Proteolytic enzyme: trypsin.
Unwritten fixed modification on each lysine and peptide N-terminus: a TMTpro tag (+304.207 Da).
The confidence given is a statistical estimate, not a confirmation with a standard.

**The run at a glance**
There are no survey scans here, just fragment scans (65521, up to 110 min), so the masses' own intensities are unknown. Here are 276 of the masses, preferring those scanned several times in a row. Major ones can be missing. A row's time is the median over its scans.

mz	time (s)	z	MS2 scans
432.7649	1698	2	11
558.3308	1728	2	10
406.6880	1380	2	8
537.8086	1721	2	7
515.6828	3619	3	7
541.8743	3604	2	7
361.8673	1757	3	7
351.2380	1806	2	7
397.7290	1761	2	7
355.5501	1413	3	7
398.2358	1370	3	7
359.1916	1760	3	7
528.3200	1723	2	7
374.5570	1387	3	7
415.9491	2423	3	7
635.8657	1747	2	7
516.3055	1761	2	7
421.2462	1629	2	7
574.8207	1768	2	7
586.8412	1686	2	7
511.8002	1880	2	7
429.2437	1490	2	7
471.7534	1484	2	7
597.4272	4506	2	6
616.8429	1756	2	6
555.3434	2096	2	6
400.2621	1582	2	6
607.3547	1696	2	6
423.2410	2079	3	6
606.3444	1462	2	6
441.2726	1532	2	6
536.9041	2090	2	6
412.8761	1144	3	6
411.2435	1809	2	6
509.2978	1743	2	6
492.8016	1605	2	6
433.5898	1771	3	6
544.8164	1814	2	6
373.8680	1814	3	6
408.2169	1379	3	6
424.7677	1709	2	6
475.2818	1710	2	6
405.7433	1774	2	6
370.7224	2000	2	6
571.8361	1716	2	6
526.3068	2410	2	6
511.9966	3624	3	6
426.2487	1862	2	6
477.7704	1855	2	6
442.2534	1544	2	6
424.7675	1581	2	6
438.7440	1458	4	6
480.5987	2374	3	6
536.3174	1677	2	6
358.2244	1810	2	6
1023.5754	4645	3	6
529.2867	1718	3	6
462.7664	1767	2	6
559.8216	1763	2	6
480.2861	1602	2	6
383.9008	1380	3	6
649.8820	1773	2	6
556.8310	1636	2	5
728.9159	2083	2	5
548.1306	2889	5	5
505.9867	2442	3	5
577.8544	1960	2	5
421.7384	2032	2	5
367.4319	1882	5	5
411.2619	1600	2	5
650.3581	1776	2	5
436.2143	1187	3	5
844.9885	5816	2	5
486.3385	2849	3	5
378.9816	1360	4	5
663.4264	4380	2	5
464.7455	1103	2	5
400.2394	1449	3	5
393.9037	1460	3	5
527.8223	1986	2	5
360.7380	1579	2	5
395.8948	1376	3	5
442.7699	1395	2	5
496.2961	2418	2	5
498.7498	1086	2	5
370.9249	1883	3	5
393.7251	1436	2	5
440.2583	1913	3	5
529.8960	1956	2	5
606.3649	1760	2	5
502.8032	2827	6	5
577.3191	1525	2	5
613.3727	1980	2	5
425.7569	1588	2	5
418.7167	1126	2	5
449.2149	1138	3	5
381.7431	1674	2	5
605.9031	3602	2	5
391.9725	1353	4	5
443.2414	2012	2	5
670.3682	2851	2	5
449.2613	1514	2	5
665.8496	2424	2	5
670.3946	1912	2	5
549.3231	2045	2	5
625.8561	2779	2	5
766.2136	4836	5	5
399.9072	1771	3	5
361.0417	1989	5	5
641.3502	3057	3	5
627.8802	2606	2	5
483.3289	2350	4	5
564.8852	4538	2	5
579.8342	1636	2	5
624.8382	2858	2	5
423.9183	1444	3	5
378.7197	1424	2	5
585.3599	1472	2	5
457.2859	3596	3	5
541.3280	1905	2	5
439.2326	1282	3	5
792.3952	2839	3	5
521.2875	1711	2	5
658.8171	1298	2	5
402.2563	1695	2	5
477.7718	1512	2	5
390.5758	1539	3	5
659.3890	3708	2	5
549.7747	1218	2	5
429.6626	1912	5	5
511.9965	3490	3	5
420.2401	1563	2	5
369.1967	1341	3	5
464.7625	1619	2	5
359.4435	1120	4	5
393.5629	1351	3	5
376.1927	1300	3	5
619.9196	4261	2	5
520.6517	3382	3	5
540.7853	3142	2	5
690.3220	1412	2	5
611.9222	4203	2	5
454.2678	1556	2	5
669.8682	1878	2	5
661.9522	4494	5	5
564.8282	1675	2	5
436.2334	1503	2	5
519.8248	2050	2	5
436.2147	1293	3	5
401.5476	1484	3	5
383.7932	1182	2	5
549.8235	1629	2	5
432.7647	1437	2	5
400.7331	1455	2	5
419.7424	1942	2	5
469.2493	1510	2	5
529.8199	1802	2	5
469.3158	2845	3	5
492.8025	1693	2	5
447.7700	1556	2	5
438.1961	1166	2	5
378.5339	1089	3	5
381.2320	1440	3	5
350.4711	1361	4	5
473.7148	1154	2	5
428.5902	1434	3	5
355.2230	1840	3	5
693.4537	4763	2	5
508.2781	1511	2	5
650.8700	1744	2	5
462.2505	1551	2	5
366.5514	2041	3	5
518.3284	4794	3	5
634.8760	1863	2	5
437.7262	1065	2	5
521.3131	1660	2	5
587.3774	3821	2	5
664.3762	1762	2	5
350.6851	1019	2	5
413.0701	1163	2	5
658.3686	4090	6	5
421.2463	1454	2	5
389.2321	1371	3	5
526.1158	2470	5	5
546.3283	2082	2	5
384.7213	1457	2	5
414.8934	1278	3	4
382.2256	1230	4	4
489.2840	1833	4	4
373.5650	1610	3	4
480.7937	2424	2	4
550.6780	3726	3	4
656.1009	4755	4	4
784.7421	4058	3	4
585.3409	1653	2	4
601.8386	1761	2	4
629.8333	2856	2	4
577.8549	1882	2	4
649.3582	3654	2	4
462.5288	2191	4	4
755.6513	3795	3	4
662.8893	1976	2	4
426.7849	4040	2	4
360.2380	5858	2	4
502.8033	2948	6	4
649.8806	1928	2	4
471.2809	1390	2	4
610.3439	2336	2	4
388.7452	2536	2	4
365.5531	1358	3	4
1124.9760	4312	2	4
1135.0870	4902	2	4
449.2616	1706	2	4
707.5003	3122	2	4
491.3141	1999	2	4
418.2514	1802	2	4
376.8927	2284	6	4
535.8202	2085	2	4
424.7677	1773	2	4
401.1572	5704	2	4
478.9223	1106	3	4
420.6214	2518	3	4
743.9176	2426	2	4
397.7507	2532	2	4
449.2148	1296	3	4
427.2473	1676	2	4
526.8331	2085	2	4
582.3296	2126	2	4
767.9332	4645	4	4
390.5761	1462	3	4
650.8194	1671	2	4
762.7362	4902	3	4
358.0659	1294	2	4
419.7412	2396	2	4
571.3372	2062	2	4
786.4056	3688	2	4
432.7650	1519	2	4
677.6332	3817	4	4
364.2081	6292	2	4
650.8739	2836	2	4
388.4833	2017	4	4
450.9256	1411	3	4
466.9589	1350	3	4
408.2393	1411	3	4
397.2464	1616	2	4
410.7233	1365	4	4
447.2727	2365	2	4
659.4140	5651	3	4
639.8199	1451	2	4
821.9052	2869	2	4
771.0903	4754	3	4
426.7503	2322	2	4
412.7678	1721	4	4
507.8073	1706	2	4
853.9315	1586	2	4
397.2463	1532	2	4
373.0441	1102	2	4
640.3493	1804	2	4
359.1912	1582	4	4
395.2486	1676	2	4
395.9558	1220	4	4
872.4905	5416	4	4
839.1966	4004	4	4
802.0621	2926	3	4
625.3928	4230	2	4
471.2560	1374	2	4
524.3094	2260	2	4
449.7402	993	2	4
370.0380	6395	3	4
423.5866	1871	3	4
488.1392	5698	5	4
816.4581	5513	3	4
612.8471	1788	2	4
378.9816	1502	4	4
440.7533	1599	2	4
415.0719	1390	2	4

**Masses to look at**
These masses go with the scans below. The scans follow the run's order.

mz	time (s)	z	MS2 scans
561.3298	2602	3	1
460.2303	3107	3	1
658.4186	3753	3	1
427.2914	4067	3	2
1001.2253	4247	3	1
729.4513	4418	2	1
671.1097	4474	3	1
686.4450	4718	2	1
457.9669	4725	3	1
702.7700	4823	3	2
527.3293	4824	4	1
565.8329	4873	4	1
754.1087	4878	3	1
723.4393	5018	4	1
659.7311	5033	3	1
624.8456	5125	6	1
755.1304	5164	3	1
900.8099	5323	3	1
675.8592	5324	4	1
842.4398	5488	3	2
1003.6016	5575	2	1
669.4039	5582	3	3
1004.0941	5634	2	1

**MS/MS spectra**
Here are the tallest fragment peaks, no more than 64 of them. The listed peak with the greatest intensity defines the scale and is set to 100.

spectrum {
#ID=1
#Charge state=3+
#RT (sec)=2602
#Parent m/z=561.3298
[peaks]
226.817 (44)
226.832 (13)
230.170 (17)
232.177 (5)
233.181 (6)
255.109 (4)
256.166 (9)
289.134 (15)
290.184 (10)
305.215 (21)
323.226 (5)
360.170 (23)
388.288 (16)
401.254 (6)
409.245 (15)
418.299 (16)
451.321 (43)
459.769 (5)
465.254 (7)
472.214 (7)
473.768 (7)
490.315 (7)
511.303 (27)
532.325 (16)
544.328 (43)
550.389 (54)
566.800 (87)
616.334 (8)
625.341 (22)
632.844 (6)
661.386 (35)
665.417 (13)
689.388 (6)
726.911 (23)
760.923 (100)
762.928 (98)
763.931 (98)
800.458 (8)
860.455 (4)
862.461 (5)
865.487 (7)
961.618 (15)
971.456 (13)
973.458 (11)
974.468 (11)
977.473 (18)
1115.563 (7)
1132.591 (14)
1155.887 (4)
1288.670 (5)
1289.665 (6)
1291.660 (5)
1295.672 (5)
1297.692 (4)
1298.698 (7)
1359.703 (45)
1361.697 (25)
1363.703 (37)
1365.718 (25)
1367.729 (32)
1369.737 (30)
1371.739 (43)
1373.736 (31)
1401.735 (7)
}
Marked peaks:
- 451.32: y1+ +K
- 550.39: y2+ +V
- 665.42: y3+ +D
- 511.30: y6++ +REA
- 632.84: y8++ +QD
- 418.30: b1+ +L
- 661.39: b3+ +QD
- 409.25: b4++ +R
- 473.77: b5++ +E
- 1132.59: b7+ +AD
- 566.80: b7++
- 616.33: b8++ +V
- 800.46: b4-NH3+
- 465.25: b5-NH3++
- 1115.56: b7-NH3+
- 472.21: int. DREA
- 305.22: whole tag
Call: LQDREADVK
Match probability: 99%

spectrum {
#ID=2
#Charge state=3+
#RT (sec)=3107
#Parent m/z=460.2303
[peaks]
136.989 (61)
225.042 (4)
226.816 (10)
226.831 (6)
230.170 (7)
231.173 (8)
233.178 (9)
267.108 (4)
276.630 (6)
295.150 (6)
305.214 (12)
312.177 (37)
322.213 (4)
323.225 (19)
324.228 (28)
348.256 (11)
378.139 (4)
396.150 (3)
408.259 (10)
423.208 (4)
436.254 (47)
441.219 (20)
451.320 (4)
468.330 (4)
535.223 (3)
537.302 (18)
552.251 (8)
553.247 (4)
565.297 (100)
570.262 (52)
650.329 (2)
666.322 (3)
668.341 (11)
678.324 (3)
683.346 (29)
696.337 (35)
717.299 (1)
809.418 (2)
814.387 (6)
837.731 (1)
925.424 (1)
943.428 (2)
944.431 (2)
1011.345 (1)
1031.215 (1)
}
Marked peaks:
- 312.18: y2+ +HR
- 441.22: y3+ +E
- 570.26: y4+ +E
- 683.35: y5+ +L
- 814.39: y6+ +M
- 943.43: y7+ +E
- 436.25: b1+ +M
- 565.30: b2+ +E
- 696.34: b3+ +M
- 809.42: b4+ +L
- 295.15: y2-NH3+
- 423.21: y3-H2O+
- 552.25: y4-H2O+
- 276.63: y4-H2O++
- 666.32: y5-NH3+
- 925.42: y7-H2O+
- 678.32: b3-H2O+
- 408.26: a1+
- 537.30: a2+
- 668.34: a3+
- 267.11: int. EH
- 378.14: int. EEH-H2O
- 396.15: int. EEH
- 305.21: whole tag
- 944.43: y7+ iso1
Call: MEMLEEHR
Match probability: 99%

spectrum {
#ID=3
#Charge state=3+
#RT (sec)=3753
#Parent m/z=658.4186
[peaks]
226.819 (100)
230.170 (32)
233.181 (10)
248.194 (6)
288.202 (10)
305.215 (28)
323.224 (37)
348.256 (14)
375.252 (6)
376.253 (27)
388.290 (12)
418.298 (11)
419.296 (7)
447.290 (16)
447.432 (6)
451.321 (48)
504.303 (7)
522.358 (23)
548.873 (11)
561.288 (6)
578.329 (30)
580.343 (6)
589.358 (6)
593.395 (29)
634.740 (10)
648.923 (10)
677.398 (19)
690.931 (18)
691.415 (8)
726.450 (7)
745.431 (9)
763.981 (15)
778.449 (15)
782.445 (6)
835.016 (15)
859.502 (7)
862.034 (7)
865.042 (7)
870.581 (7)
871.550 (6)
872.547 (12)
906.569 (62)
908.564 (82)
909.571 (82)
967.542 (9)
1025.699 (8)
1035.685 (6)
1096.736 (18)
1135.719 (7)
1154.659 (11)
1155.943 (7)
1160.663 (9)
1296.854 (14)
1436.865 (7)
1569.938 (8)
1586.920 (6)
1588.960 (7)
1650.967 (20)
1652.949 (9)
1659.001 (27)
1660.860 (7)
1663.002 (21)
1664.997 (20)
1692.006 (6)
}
Marked peaks:
- 522.36: y2+ +KA
- 593.40: y3+ +A
- 1025.70: y4+ +K
- 1096.74: y5+ +A
- 548.87: y5++
- 1296.85: y7+ +TV
- 648.92: y7++
- 763.98: y9++ +MV
- 376.25: b1+ +A
- 447.29: b2+ +A
- 578.33: b3+ +M
- 677.40: b4+ +V
- 778.45: b5+ +T
- 690.93: b8++ +VAK
- 726.45: b9++ +A
- 859.50: b6-H2O+
- 348.26: a1+
- 419.30: a2+
- 305.22: whole tag
Call: AAMVTVAKAKA
Match probability: 99%

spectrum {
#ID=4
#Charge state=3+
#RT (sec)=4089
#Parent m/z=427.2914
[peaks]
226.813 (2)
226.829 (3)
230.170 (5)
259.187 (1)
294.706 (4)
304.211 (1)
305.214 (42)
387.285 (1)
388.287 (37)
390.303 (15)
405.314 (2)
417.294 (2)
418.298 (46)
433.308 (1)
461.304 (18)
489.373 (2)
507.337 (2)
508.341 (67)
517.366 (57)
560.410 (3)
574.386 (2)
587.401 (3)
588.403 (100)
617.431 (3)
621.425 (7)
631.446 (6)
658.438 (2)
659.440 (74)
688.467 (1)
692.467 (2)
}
Marked peaks:
- 508.34: y2+ +KG
- 621.43: y3+ +I
- 692.47: y4+ +A
- 418.30: b1+ +I
- 517.37: b2+ +V
- 588.40: b3+ +A
- 659.44: b4+ +A
- 390.30: a1+
- 489.37: a2+
- 560.41: a3+
- 631.45: a4+
- 617.43: int. AIK
- 688.47: int. AAIK
- 305.21: whole tag
Call: IVAAIKG
Match probability: 85%

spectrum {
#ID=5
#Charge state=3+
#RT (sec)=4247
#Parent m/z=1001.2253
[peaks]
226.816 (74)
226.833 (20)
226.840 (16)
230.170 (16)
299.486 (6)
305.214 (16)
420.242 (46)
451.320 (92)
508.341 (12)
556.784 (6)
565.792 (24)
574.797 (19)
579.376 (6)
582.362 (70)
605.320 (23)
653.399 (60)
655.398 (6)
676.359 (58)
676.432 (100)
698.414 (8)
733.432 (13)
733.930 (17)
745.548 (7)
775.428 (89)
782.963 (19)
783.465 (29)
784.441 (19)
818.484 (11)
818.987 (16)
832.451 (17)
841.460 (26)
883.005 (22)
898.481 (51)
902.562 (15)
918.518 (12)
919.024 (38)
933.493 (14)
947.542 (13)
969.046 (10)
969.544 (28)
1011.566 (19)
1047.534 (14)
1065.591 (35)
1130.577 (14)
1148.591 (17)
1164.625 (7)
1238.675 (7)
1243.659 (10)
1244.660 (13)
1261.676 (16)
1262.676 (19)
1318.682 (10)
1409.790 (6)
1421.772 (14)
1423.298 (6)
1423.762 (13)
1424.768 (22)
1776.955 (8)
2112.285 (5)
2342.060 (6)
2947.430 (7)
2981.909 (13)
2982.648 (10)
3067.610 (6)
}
Marked peaks:
- 451.32: y1+ +K
- 508.34: y2+ +G
- 579.38: y3+ +A
- 676.43: y4+ +P
- 1065.59: y7+ +PYE
- 733.43: b8++
- 782.96: b9++ +V
- 818.48: b10++ +A
- 883.01: b11++ +E
- 918.52: b12++ +A
- 969.05: b13++ +T
- 1238.68: b18-H2O++
- 305.21: whole tag
- 733.93: b8++ iso1
- 783.47: b9++ iso1
- 818.99: b10++ iso1
Call: TAQELDKAVAEATPYEPAGK
Match probability: 99%

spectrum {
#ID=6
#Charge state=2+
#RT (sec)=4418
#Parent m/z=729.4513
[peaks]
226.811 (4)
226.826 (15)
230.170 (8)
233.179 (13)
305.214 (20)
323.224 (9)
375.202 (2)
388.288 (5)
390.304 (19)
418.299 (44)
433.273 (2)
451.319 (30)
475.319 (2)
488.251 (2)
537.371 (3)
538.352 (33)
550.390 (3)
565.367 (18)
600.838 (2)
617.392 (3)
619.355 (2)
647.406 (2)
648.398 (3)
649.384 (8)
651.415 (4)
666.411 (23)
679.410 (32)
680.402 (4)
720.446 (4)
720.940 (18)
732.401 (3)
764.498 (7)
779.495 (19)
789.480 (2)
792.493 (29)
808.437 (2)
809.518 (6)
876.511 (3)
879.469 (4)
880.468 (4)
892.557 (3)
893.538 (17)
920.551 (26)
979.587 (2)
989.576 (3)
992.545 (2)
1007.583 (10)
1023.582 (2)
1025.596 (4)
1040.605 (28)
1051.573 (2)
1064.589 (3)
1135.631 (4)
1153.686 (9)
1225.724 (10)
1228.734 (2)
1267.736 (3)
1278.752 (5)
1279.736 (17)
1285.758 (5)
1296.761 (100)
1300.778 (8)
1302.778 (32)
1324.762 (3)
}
Marked peaks:
- 451.32: y1+ +K
- 538.35: y2+ +S
- 666.41: y3+ +Q
- 779.50: y4+ +L
- 893.54: y5+ +N
- 1040.61: y6+ +F
- 418.30: b1+ +L
- 565.37: b2+ +F
- 679.41: b3+ +N
- 792.49: b4+ +L
- 920.55: b5+ +Q
- 1007.58: b6+ +S
- 648.40: y3-H2O+
- 649.38: y3-NH3+
- 876.51: y5-NH3+
- 1023.58: y6-NH3+
- 989.58: b6-H2O+
- 390.30: a1+
- 537.37: a2+
- 651.42: a3+
- 764.50: a4+
- 892.56: a5+
- 979.59: a6+
- 720.45: p-H2O++
- 720.94: p-NH3++
- 375.20: int. FNL
- 305.21: whole tag
Call: LFNLQSK
Match probability: 99%

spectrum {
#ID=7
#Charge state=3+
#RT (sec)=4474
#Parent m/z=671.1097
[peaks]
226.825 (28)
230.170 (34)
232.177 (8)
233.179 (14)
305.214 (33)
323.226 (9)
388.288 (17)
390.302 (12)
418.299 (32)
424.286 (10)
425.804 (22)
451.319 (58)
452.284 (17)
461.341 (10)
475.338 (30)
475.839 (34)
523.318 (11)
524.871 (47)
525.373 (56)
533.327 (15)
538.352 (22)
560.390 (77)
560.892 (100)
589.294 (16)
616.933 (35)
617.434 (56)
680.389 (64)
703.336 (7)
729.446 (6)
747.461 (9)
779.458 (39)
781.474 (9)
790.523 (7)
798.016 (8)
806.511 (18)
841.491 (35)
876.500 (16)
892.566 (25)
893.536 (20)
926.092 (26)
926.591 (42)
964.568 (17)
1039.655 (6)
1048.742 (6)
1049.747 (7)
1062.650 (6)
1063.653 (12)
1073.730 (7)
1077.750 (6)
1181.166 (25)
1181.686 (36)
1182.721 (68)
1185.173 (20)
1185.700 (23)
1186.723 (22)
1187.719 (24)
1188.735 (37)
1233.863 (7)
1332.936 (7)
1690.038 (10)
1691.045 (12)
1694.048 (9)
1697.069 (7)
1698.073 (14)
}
Marked peaks:
- 451.32: y1+ +K
- 680.39: y4+ +GGD
- 779.46: y5+ +V
- 1062.65: y8+ +VAI
- 418.30: b1+ +L
- 425.80: b2++ +K
- 475.34: b3++ +V
- 1048.74: b4+ +V
- 524.87: b4++
- 560.39: b5++ +A
- 616.93: b6++ +I
- 523.32: y8-NH3++
- 390.30: a1+
- 305.21: whole tag
- 475.84: b3++ iso1
- 525.37: b4++ iso1
- 560.89: b5++ iso1
- 1049.75: b4+ iso1
Call: LKVVAIVGGDK
Match probability: 99%

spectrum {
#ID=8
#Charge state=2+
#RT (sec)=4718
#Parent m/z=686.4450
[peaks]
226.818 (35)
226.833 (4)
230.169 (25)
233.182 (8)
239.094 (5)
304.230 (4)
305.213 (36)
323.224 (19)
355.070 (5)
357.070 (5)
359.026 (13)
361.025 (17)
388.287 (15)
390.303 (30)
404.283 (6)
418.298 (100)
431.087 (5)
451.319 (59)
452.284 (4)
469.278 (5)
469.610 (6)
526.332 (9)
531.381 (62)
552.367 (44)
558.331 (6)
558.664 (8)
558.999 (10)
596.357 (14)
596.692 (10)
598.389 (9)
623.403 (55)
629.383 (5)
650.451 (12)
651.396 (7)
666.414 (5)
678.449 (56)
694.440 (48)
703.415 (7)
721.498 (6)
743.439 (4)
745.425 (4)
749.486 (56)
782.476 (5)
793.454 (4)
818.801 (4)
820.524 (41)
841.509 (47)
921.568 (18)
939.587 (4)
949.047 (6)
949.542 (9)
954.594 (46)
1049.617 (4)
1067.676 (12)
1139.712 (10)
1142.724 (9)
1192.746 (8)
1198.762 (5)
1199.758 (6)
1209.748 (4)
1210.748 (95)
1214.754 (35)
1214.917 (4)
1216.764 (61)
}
Marked peaks:
- 451.32: y1+ +K
- 552.37: y2+ +T
- 623.40: y3+ +A
- 694.44: y4+ +A
- 841.51: y5+ +F
- 954.59: y6+ +L
- 418.30: b1+ +L
- 531.38: b2+ +L
- 678.45: b3+ +F
- 749.49: b4+ +A
- 820.52: b5+ +A
- 921.57: b6+ +T
- 390.30: a1+
- 650.45: a3+
- 305.21: whole tag
Call: LLFAATK
Match probability: 99%

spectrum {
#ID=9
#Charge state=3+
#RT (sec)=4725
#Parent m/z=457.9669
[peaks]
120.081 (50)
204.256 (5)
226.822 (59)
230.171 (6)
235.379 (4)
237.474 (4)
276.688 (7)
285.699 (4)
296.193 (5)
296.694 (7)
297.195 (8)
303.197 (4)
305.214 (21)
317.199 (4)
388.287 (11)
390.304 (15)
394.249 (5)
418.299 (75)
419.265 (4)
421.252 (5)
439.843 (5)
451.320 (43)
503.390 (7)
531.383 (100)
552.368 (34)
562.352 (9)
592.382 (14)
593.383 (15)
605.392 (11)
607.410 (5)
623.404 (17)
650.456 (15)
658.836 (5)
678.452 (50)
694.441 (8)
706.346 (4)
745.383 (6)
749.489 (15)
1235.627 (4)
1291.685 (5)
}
The same neutral mass as scan 8, at another charge and at about the same time. Shared peaks include scan 8's b1+, b2+, b3+, b4+, y1+, y2+, y3+ and y4+.
Marked peaks:
- 451.32: y1+ +K
- 552.37: y2+ +T
- 276.69: y2++
- 623.40: y3+ +A
- 694.44: y4+ +A
- 418.30: b1+ +L
- 531.38: b2+ +L
- 678.45: b3+ +F
- 749.49: b4+ +A
- 605.39: y3-H2O+
- 303.20: y3-H2O++
- 390.30: a1+
- 503.39: a2+
- 650.46: a3+
- 120.08: imm F
- 305.21: whole tag
Call: LLFAATK
Match probability: 99%

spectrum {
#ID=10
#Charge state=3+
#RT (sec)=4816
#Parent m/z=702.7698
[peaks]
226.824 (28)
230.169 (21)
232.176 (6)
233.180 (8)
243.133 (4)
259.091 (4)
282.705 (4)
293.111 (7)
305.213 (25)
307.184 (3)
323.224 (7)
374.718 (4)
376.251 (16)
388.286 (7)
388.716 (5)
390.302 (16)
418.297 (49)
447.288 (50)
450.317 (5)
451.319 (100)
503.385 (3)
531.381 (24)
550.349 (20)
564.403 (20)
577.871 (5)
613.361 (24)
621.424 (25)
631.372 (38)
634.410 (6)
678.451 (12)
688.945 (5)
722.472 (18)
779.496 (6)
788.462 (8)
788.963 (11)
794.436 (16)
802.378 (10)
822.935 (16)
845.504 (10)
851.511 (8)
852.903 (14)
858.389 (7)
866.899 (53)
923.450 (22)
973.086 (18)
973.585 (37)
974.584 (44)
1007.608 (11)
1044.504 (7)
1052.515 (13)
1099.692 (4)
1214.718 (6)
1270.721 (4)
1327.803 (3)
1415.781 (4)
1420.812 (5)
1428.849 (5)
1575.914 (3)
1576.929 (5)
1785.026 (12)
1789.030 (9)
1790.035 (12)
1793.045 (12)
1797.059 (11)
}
Marked peaks:
- 451.32: y1+ +K
- 1099.69: y4+ +ESK
- 550.35: y4++
- 1214.72: y5+ +D
- 1327.80: y6+ +L
- 1428.85: y7+ +T
- 1575.91: y8+ +F
- 788.46: y8++
- 418.30: b1+ +L
- 531.38: b2+ +I
- 678.45: b3+ +F
- 779.50: b4+ +T
- 1007.61: b6+ +LD
- 390.30: a1+
- 503.39: a2+
- 305.21: whole tag
- 788.96: y8++ iso1
- 1576.93: y8+ iso1
Call: LIFTLDESKK
Match probability: 99%

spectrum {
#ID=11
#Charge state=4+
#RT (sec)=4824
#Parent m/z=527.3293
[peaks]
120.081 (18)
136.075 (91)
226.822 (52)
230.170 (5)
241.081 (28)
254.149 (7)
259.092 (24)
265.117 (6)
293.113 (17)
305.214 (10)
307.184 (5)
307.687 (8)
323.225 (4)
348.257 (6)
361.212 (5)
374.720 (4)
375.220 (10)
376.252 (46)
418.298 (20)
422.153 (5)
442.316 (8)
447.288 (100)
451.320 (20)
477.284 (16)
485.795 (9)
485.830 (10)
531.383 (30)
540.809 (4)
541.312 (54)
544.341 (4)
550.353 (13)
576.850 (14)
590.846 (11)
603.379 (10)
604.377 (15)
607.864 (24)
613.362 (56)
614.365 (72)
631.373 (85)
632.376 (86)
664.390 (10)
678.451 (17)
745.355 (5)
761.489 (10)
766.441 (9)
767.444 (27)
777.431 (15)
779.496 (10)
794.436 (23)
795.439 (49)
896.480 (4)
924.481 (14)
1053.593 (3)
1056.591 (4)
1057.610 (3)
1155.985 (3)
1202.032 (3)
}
Same neutral mass as scan 10, in a different charge state and at about the same time. Shared peaks include that scan's b1+, b2+, b3+, b4+, y1+ and y4++.
Marked peaks:
- 451.32: y1+ +K
- 442.32: y2++ +K
- 485.83: y3++ +S
- 550.35: y4++ +E
- 607.86: y5++ +D
- 418.30: b1+ +L
- 531.38: b2+ +I
- 678.45: b3+ +F
- 779.50: b4+ +T
- 761.49: b4-H2O+
- 120.08: imm F
- 305.21: whole tag
Call: LIFTLDESKK
Match probability: 90%

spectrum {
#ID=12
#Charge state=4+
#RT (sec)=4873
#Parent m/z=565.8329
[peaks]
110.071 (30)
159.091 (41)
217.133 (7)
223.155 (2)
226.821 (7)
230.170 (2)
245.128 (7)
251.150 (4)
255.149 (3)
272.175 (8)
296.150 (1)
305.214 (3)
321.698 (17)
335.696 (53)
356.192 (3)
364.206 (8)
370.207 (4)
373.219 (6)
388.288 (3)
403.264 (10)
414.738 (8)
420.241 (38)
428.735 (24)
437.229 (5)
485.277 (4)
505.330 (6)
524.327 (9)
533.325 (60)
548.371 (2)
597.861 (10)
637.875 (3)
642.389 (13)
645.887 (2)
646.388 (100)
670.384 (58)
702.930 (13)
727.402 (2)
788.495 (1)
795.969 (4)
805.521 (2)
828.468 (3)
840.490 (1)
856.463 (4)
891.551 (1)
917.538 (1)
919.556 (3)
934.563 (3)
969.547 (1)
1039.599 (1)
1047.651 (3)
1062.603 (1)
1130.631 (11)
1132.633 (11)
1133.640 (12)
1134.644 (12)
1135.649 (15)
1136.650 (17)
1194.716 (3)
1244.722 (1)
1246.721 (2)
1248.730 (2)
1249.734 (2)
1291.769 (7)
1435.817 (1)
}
Marked peaks:
- 373.22: y3+ +PTR
- 805.52: y4+ +K
- 403.26: y4++
- 934.56: y5+ +E
- 1047.65: y6+ +I
- 524.33: y6++
- 1194.72: y7+ +F
- 597.86: y7++
- 1291.77: y8+ +P
- 646.39: y8++
- 702.93: y9++ +I
- 795.97: y10++ +W
- 420.24: b1+ +D
- 533.33: b2+ +L
- 670.38: b3+ +H
- 335.70: b3++
- 856.46: b4+ +W
- 428.74: b4++
- 969.55: b5+ +I
- 485.28: b5++
- 356.19: y3-NH3+
- 788.50: y4-NH3+
- 917.54: y5-NH3+
- 637.88: y8-NH3++
- 505.33: a2+
- 642.39: a3+
- 828.47: a4+
- 217.13: int. PF-CO
- 223.16: int. LH-CO
- 245.13: int. PF
- 251.15: int. LH
- 437.23: int. LHW
- 919.56: int. PFIEK
- 110.07: imm H
- 159.09: imm W
- 305.21: whole tag
Call: DLHWIPFIEKPTR
Match probability: 99%

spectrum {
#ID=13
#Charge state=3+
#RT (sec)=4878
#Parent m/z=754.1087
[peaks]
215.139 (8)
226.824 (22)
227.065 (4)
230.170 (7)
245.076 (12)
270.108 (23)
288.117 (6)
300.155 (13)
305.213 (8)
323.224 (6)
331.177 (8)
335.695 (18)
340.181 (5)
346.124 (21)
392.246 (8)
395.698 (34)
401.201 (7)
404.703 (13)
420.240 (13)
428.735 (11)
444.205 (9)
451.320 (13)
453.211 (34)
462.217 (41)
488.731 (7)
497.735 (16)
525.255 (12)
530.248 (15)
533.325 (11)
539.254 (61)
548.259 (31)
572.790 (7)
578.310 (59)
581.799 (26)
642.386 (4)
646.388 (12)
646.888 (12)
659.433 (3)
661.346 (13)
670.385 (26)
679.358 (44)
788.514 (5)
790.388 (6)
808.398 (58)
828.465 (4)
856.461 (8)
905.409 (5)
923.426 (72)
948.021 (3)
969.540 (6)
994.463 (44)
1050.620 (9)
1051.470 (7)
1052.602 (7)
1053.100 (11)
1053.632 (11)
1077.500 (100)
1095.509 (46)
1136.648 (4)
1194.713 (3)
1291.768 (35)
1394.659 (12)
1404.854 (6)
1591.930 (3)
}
The same neutral mass as scan 12, in a different charge state and at about the same time. Shared peaks include that scan's b3+, b3++, b4+, b4++, b5+, y7+, y8+ and y8++.
Marked peaks:
- 1194.71: y7+
- 1291.77: y8+ +P
- 646.39: y8++
- 1404.85: y9+ +I
- 420.24: b1+ +D
- 533.33: b2+ +L
- 670.39: b3+ +H
- 335.70: b3++
- 856.46: b4+ +W
- 428.74: b4++
- 969.54: b5+ +I
- 392.25: a1+
- 642.39: a3+
- 828.47: a4+
- 305.21: whole tag
- 646.89: y8++ iso1
Call: DLHWIPFIEKPTR
Match probability: 90%

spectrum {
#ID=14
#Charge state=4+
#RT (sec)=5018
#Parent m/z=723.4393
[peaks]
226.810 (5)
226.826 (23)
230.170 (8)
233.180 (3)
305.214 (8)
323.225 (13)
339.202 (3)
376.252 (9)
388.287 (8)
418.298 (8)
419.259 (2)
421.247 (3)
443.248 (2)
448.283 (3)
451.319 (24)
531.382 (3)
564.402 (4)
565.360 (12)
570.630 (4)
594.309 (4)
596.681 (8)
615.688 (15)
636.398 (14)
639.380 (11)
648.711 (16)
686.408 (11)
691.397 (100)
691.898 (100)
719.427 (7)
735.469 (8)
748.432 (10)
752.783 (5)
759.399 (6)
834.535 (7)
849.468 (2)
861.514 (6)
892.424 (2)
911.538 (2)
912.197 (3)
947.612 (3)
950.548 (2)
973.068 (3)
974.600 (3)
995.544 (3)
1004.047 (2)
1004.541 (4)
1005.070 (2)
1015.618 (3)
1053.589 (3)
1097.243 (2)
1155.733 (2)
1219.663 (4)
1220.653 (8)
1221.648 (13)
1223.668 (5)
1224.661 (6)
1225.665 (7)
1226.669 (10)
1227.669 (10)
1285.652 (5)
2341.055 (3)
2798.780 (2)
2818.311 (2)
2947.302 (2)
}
Marked peaks:
- 451.32: y1+ +K
- 565.36: y2+ +N
- 636.40: y3+ +A
- 735.47: y4+ +V
- 834.54: y5+ +V
- 947.61: y6+ +I
- 1015.62: y13++
- 418.30: b1+ +I
- 748.43: b4+ +MQA
- 861.51: b5+ +I
- 974.60: b6+ +L
- 596.68: b10+++
- 615.69: b11+++ +G
- 648.71: b12+++ +V
- 686.41: b13+++ +I
- 719.43: b14+++ +V
- 305.21: whole tag
Call: IMQAILEDHKGVIVVANK
Match probability: 99%

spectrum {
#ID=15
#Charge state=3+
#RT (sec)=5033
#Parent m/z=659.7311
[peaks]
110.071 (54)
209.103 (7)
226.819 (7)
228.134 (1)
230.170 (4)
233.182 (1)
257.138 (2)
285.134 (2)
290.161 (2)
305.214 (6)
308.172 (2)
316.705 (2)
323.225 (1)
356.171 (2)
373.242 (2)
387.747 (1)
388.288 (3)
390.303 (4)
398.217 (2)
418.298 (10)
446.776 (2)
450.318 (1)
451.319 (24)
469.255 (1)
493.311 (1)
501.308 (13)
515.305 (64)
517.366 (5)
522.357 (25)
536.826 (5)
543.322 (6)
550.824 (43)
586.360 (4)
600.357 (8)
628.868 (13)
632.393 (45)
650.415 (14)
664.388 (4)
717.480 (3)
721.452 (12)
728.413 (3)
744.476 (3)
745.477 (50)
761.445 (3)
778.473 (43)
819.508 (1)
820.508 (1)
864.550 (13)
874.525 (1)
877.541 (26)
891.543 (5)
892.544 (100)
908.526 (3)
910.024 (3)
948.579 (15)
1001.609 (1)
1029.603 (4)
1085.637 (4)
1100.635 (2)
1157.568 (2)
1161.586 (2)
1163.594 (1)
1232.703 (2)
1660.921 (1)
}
Marked peaks:
- 451.32: y1+ +K
- 522.36: y2+ +A
- 650.42: y3+ +Q
- 721.45: y4+ +A
- 778.47: y5+ +G
- 877.54: y6+ +V
- 948.58: y7+ +A
- 1085.64: y8+ +H
- 543.32: y8++
- 1232.70: y9+ +F
- 418.30: b1+ +I
- 517.37: b2+ +V
- 632.39: b3+ +D
- 745.48: b4+ +L
- 892.54: b5+ +F
- 1029.60: b6+ +H
- 515.31: b6++
- 1100.64: b7+ +A
- 550.82: b7++
- 600.36: b8++ +V
- 628.87: b9++ +G
- 664.39: b10++ +A
- 728.41: b11++ +Q
- 761.45: y5-NH3+
- 390.30: a1+
- 717.48: a4+
- 864.55: a5+
- 1001.61: a6+
- 209.10: int. HA
- 228.13: int. AVG
- 257.14: int. FH-CO
- 285.13: int. FH
- 308.17: int. HAV
- 356.17: int. FHA
- 398.22: int. LFH
- 469.26: int. LFHA
- 110.07: imm H
- 305.21: whole tag
Call: IVDLFHAVGAQAK
Match probability: 99%

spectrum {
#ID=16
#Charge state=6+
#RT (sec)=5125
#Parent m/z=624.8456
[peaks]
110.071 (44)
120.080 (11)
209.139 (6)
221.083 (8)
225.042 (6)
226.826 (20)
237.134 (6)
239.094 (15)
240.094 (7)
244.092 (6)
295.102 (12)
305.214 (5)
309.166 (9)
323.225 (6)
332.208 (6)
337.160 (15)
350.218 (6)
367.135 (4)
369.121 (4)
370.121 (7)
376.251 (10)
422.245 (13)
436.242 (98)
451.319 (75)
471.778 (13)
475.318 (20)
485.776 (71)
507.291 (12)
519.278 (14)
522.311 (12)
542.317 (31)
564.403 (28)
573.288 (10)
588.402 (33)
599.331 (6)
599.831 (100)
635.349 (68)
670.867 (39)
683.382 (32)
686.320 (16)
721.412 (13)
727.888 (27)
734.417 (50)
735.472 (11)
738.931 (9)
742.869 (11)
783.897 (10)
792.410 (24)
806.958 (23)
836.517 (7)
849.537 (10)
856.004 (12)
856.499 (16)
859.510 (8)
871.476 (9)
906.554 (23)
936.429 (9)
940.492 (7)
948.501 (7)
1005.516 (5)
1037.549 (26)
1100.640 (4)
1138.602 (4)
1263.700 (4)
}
Marked peaks:
- 451.32: y1+ +K
- 564.40: y2+ +L
- 849.54: y5+ +GDL
- 906.55: y6+ +G
- 522.31: y7++ +H
- 1100.64: y8+ +G
- 1263.70: y9+ +Y
- 806.96: y12++ +HLV
- 856.50: y13++ +V
- 683.38: y17+++
- 376.25: b1+ +A
- 507.29: b2+ +M
- 734.42: b4+ +VQ
- 871.48: b5+ +H
- 436.24: b5++
- 485.78: b6++ +V
- 542.32: b7++ +I
- 599.83: b8++ +D
- 635.35: b9++ +A
- 670.87: b10++ +A
- 727.89: b11++ +N
- 792.41: b12++ +E
- 948.50: b16++
- 783.90: b12-NH3++
- 209.14: int. HV-CO
- 237.13: int. HV
- 244.09: int. NE
- 337.16: int. GAAH
- 350.22: int. HVI
- 367.14: int. HGGD
- 110.07: imm H
- 305.21: whole tag
Call: AMVQHVIDAANELGAAHVHLVYGHGGDLLK
Match probability: 99%

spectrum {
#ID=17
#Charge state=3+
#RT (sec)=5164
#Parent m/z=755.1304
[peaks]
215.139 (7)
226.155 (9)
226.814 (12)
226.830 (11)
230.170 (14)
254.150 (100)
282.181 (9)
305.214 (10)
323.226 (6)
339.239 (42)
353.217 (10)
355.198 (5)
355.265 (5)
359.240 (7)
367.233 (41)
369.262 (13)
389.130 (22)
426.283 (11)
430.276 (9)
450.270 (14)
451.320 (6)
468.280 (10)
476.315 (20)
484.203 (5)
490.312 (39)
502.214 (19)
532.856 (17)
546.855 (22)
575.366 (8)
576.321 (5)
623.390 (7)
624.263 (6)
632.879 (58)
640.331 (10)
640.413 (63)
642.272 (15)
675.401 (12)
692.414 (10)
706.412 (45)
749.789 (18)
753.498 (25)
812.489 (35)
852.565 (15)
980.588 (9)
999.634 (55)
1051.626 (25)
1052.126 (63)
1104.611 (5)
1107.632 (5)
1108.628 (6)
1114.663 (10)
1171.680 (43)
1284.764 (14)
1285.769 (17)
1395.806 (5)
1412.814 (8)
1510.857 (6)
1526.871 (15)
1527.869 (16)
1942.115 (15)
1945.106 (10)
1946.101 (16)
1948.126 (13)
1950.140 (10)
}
Marked peaks:
- 359.24: y3+ +AIR
- 430.28: y4+ +A
- 640.41: y6+ +PI
- 753.50: y7+ +L
- 852.57: y8+ +V
- 999.63: y9+ +F
- 1114.66: y10+ +D
- 1171.68: y11+ +G
- 1284.76: y12+ +L
- 1412.81: y13+ +Q
- 1526.87: y14+ +N
- 369.26: b1++ +K
- 426.28: b2++ +N
- 490.31: b3++ +Q
- 546.86: b4++ +L
- 575.37: b5++ +G
- 632.88: b6++ +D
- 706.41: b7++ +F
- 812.49: b9++ +VL
- 623.39: y6-NH3+
- 1395.81: y13-NH3+
- 282.18: int. PIA
- 353.22: int. PIAA
- 305.21: whole tag
- 1285.77: y12+ iso1
- 1527.87: y14+ iso1
Call: KNQLGDFVLPIAAIR
Match probability: 99%

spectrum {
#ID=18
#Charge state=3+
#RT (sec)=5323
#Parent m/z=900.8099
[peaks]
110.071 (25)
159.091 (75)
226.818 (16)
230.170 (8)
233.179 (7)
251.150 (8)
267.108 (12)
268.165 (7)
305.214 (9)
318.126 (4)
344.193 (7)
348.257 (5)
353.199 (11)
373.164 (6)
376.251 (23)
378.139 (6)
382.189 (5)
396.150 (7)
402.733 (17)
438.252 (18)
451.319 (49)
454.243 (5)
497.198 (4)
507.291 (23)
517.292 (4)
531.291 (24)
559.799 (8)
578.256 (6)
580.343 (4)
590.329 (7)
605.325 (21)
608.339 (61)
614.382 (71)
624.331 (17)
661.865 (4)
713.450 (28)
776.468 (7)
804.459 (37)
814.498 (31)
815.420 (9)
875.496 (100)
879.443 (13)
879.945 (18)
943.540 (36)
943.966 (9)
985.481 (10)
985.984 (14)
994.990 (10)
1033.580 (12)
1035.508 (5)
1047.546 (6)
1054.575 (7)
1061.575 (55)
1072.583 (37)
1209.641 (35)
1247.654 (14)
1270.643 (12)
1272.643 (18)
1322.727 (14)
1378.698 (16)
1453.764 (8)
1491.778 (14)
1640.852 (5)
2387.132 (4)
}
Marked peaks:
- 451.32: y1+ +K
- 614.38: y2+ +Y
- 713.45: y3+ +V
- 814.50: y4+ +T
- 943.54: y5+ +E
- 1072.58: y6+ +E
- 1209.64: y7+ +H
- 605.33: y7++
- 1322.73: y8+ +L
- 661.87: y8++
- 1453.76: y9+ +M
- 376.25: b1+ +A
- 507.29: b2+ +M
- 608.34: b3+ +T
- 804.46: b5+ +PV
- 875.50: b6+ +A
- 1061.58: b7+ +W
- 1247.65: b8+ +W
- 1378.70: b9+ +M
- 1491.78: b10+ +L
- 879.44: b12++ +HE
- 943.97: b13++ +E
- 1054.58: y6-H2O+
- 590.33: b3-H2O+
- 985.48: b14-H2O++
- 348.26: a1+
- 580.34: a3+
- 776.47: a5+
- 1033.58: a7+
- 251.15: int. LH
- 267.11: int. HE
- 268.17: int. PVA
- 318.13: int. WM
- 373.16: int. WW
- 378.14: int. HEE-H2O
- 382.19: int. MLH
- 396.15: int. HEE
- 454.24: int. PVAW
- 497.20: int. HEET
- 110.07: imm H
- 159.09: imm W
- 305.21: whole tag
- 879.95: b12++ iso1
- 985.98: b14-H2O++ iso1
Call: AMTPVAWWMLHEETVYK
Match probability: 99%

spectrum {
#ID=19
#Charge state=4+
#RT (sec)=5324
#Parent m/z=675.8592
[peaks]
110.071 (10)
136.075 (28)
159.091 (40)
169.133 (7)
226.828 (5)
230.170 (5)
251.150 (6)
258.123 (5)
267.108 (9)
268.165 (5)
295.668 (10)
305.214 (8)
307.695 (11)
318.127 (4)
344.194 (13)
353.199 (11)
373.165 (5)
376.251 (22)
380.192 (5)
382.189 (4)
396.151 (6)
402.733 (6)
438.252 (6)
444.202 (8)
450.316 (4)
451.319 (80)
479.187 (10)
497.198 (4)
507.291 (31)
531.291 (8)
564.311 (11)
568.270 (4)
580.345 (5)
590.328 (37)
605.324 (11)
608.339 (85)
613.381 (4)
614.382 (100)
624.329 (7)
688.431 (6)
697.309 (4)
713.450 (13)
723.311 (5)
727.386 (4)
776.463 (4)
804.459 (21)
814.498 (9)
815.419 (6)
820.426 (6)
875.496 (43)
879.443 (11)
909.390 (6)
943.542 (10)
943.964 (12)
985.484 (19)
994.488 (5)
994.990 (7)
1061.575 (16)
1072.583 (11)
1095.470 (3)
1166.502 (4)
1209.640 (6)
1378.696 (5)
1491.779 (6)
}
The same neutral mass as scan 18, in a different charge state and at about the same time. Shared peaks include scan 18's y1+, y2+, y3+, y4+, y5+, y6+, y7+ and y7++.
Marked peaks:
- 451.32: y1+ +K
- 614.38: y2+ +Y
- 307.70: y2++
- 713.45: y3+ +V
- 814.50: y4+ +T
- 943.54: y5+ +E
- 1072.58: y6+ +E
- 1209.64: y7+ +H
- 605.32: y7++
- 727.39: y9++ +ML
- 820.43: y10++ +W
- 376.25: b1+ +A
- 507.29: b2+ +M
- 608.34: b3+ +T
- 804.46: b5+ +PV
- 875.50: b6+ +A
- 1061.58: b7+ +W
- 1378.70: b9+ +WM
- 1491.78: b10+ +L
- 879.44: b12++ +HE
- 943.96: b13++ +E
- 994.49: b14++ +T
- 590.33: b3-H2O+
- 985.48: b14-H2O++
- 580.35: a3+
- 776.46: a5+
- 251.15: int. LH
- 258.12: int. AW
- 267.11: int. HE
- 268.17: int. PVA
- 318.13: int. WM
- 373.17: int. WW
- 380.19: int. LHE
- 382.19: int. MLH
- 396.15: int. HEE
- 444.20: int. AWW
- 497.20: int. HEET
- 568.27: int. WMLH
- 110.07: imm H
- 136.08: imm Y
- 159.09: imm W
- 305.21: whole tag
- 994.99: b14++ iso1
Call: AMTPVAWWMLHEETVYK
Match probability: 99%

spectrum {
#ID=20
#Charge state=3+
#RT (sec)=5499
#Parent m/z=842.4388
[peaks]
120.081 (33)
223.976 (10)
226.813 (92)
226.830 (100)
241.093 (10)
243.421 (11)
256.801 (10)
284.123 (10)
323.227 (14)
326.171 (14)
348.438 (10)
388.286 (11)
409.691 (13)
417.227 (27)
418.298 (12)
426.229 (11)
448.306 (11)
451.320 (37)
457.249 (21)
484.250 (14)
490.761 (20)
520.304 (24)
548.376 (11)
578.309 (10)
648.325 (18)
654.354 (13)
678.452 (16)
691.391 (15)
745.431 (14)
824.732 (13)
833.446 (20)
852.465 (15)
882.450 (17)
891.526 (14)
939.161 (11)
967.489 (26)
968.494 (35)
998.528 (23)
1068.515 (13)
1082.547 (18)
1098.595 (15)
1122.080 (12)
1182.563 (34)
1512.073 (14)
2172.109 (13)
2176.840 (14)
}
Marked peaks: none
Call: unidentified

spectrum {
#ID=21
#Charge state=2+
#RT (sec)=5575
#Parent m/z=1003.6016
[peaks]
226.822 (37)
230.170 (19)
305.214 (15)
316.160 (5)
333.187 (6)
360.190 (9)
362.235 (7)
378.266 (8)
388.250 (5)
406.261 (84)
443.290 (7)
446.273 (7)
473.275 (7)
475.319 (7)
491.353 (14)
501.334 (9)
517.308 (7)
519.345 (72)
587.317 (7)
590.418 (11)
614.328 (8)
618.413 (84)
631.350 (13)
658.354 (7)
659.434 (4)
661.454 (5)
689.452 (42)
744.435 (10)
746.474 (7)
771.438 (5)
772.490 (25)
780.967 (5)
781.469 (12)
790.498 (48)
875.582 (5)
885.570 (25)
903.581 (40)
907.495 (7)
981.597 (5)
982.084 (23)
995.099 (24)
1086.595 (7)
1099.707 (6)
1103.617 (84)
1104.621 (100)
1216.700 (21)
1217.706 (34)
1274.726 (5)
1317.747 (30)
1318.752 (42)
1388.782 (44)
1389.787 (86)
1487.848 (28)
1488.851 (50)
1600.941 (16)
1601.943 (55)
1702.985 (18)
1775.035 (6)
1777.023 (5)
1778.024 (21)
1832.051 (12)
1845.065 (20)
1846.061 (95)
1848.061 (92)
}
Marked peaks:
- 333.19: y3+ +TGR
- 446.27: y4+ +L
- 517.31: y5+ +A
- 631.35: y6+ +N
- 744.44: y7+ +L
- 907.50: y8+ +Y
- 1103.62: y10+ +PV
- 1216.70: y11+ +L
- 1317.75: y12+ +T
- 1388.78: y13+ +A
- 1487.85: y14+ +V
- 1600.94: y15+ +L
- 406.26: b1+ +T
- 519.35: b2+ +L
- 618.41: b3+ +V
- 689.45: b4+ +A
- 790.50: b5+ +T
- 903.58: b6+ +L
- 1099.71: b8+ +PV
- 316.16: y3-NH3+
- 614.33: y6-NH3+
- 1086.60: y10-NH3+
- 501.33: b2-H2O+
- 772.49: b5-H2O+
- 885.57: b6-H2O+
- 378.27: a1+
- 491.35: a2+
- 590.42: a3+
- 661.45: a4+
- 875.58: a6+
- 360.19: int. PVY
- 473.28: int. LPVY
- 587.32: int. PVYLN
- 658.35: int. PVYLNA
- 305.21: whole tag
- 1104.62: y10+ iso1
- 1318.75: y12+ iso1
Call: TLVATLPVYLNALTGR
Match probability: 99%

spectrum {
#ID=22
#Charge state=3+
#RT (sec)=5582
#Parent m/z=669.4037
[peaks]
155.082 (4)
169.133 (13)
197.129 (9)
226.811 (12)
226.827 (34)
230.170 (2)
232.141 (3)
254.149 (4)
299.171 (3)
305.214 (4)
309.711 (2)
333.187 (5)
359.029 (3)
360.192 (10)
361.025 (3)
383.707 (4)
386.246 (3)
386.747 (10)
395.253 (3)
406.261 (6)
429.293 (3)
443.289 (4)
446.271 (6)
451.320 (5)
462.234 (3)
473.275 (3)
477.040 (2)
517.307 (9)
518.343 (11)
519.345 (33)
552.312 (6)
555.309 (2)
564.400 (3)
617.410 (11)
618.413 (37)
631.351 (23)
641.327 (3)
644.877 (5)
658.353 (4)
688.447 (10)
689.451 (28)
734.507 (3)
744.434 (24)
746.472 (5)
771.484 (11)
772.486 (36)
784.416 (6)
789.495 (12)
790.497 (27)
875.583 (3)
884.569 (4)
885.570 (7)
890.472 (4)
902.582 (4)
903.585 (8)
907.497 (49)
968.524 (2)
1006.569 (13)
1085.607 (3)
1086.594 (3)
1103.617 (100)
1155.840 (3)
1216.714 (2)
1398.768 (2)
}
Same neutral mass as scan 21, at another charge and at about the same time. The peaks in common include scan 21's b6+, y3+, y4+, y5+, y6+, y7+, y8+ and y10+.
Marked peaks:
- 232.14: y2+ +GR
- 333.19: y3+ +T
- 446.27: y4+ +L
- 517.31: y5+ +A
- 631.35: y6+ +N
- 744.43: y7+ +L
- 907.50: y8+ +Y
- 1006.57: y9+ +V
- 1103.62: y10+ +P
- 552.31: y10++
- 406.26: b1+ +T
- 519.35: b2+ +L
- 618.41: b3+ +V
- 689.45: b4+ +A
- 790.50: b5+ +T
- 903.59: b6+ +L
- 890.47: y8-NH3+
- 1085.61: y10-H2O+
- 1086.59: y10-NH3+
- 772.49: b5-H2O+
- 885.57: b6-H2O+
- 875.58: a6+
- 169.13: int. PV-CO
- 197.13: int. PV
- 299.17: int. LNA
- 360.19: int. PVY
- 462.23: int. YLNA
- 473.28: int. LPVY
- 658.35: int. PVYLNA
- 305.21: whole tag
Call: TLVATLPVYLNALTGR
Match probability: 99%

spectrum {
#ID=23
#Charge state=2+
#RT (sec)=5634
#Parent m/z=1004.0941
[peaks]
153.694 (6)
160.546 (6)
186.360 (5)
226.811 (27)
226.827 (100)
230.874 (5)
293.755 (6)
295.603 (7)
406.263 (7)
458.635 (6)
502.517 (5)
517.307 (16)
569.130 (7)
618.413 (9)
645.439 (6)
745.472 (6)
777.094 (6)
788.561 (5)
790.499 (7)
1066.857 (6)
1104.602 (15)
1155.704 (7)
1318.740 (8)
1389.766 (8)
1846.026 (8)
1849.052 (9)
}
Against scan 22, the neutral mass is about 0.98 Da heavier. Recurring here: that scan's b1+, b3+, b5+ and y5+. Shifted by that mass: that scan's y10+ to 1104.60.
Marked peaks:
- 517.31: y5+
- 1104.60: y10+
- 1318.74: y12+ +TL
- 1389.77: y13+ +A
- 406.26: b1+ +T
- 618.41: b3+ +LV
- 790.50: b5+ +AT
Call: TLVATLPVYLN[Deamidated]ALTGR
Match probability: 85%

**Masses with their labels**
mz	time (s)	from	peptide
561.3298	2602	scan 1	LQDREADVK
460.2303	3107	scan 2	MEMLEEHR
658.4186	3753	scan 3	AAMVTVAKAKA
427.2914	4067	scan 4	IVAAIKG
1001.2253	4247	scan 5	TAQELDKAVAEATPYEPAGK
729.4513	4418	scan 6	LFNLQSK
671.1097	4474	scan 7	LKVVAIVGGDK
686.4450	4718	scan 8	LLFAATK
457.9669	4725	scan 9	LLFAATK
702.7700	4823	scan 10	LIFTLDESKK
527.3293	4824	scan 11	LIFTLDESKK
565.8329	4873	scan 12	DLHWIPFIEKPTR
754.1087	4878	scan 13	DLHWIPFIEKPTR
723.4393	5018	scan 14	IMQAILEDHKGVIVVANK
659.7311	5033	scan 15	IVDLFHAVGAQAK
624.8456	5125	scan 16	AMVQHVIDAANELGAAHVHLVYGHGGDLLK
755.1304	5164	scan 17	KNQLGDFVLPIAAIR
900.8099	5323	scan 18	AMTPVAWWMLHEETVYK
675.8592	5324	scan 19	AMTPVAWWMLHEETVYK
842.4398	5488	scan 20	no label
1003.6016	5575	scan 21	TLVATLPVYLNALTGR
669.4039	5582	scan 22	TLVATLPVYLNALTGR
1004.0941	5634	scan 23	TLVATLPVYLN[Deamidated]ALTGR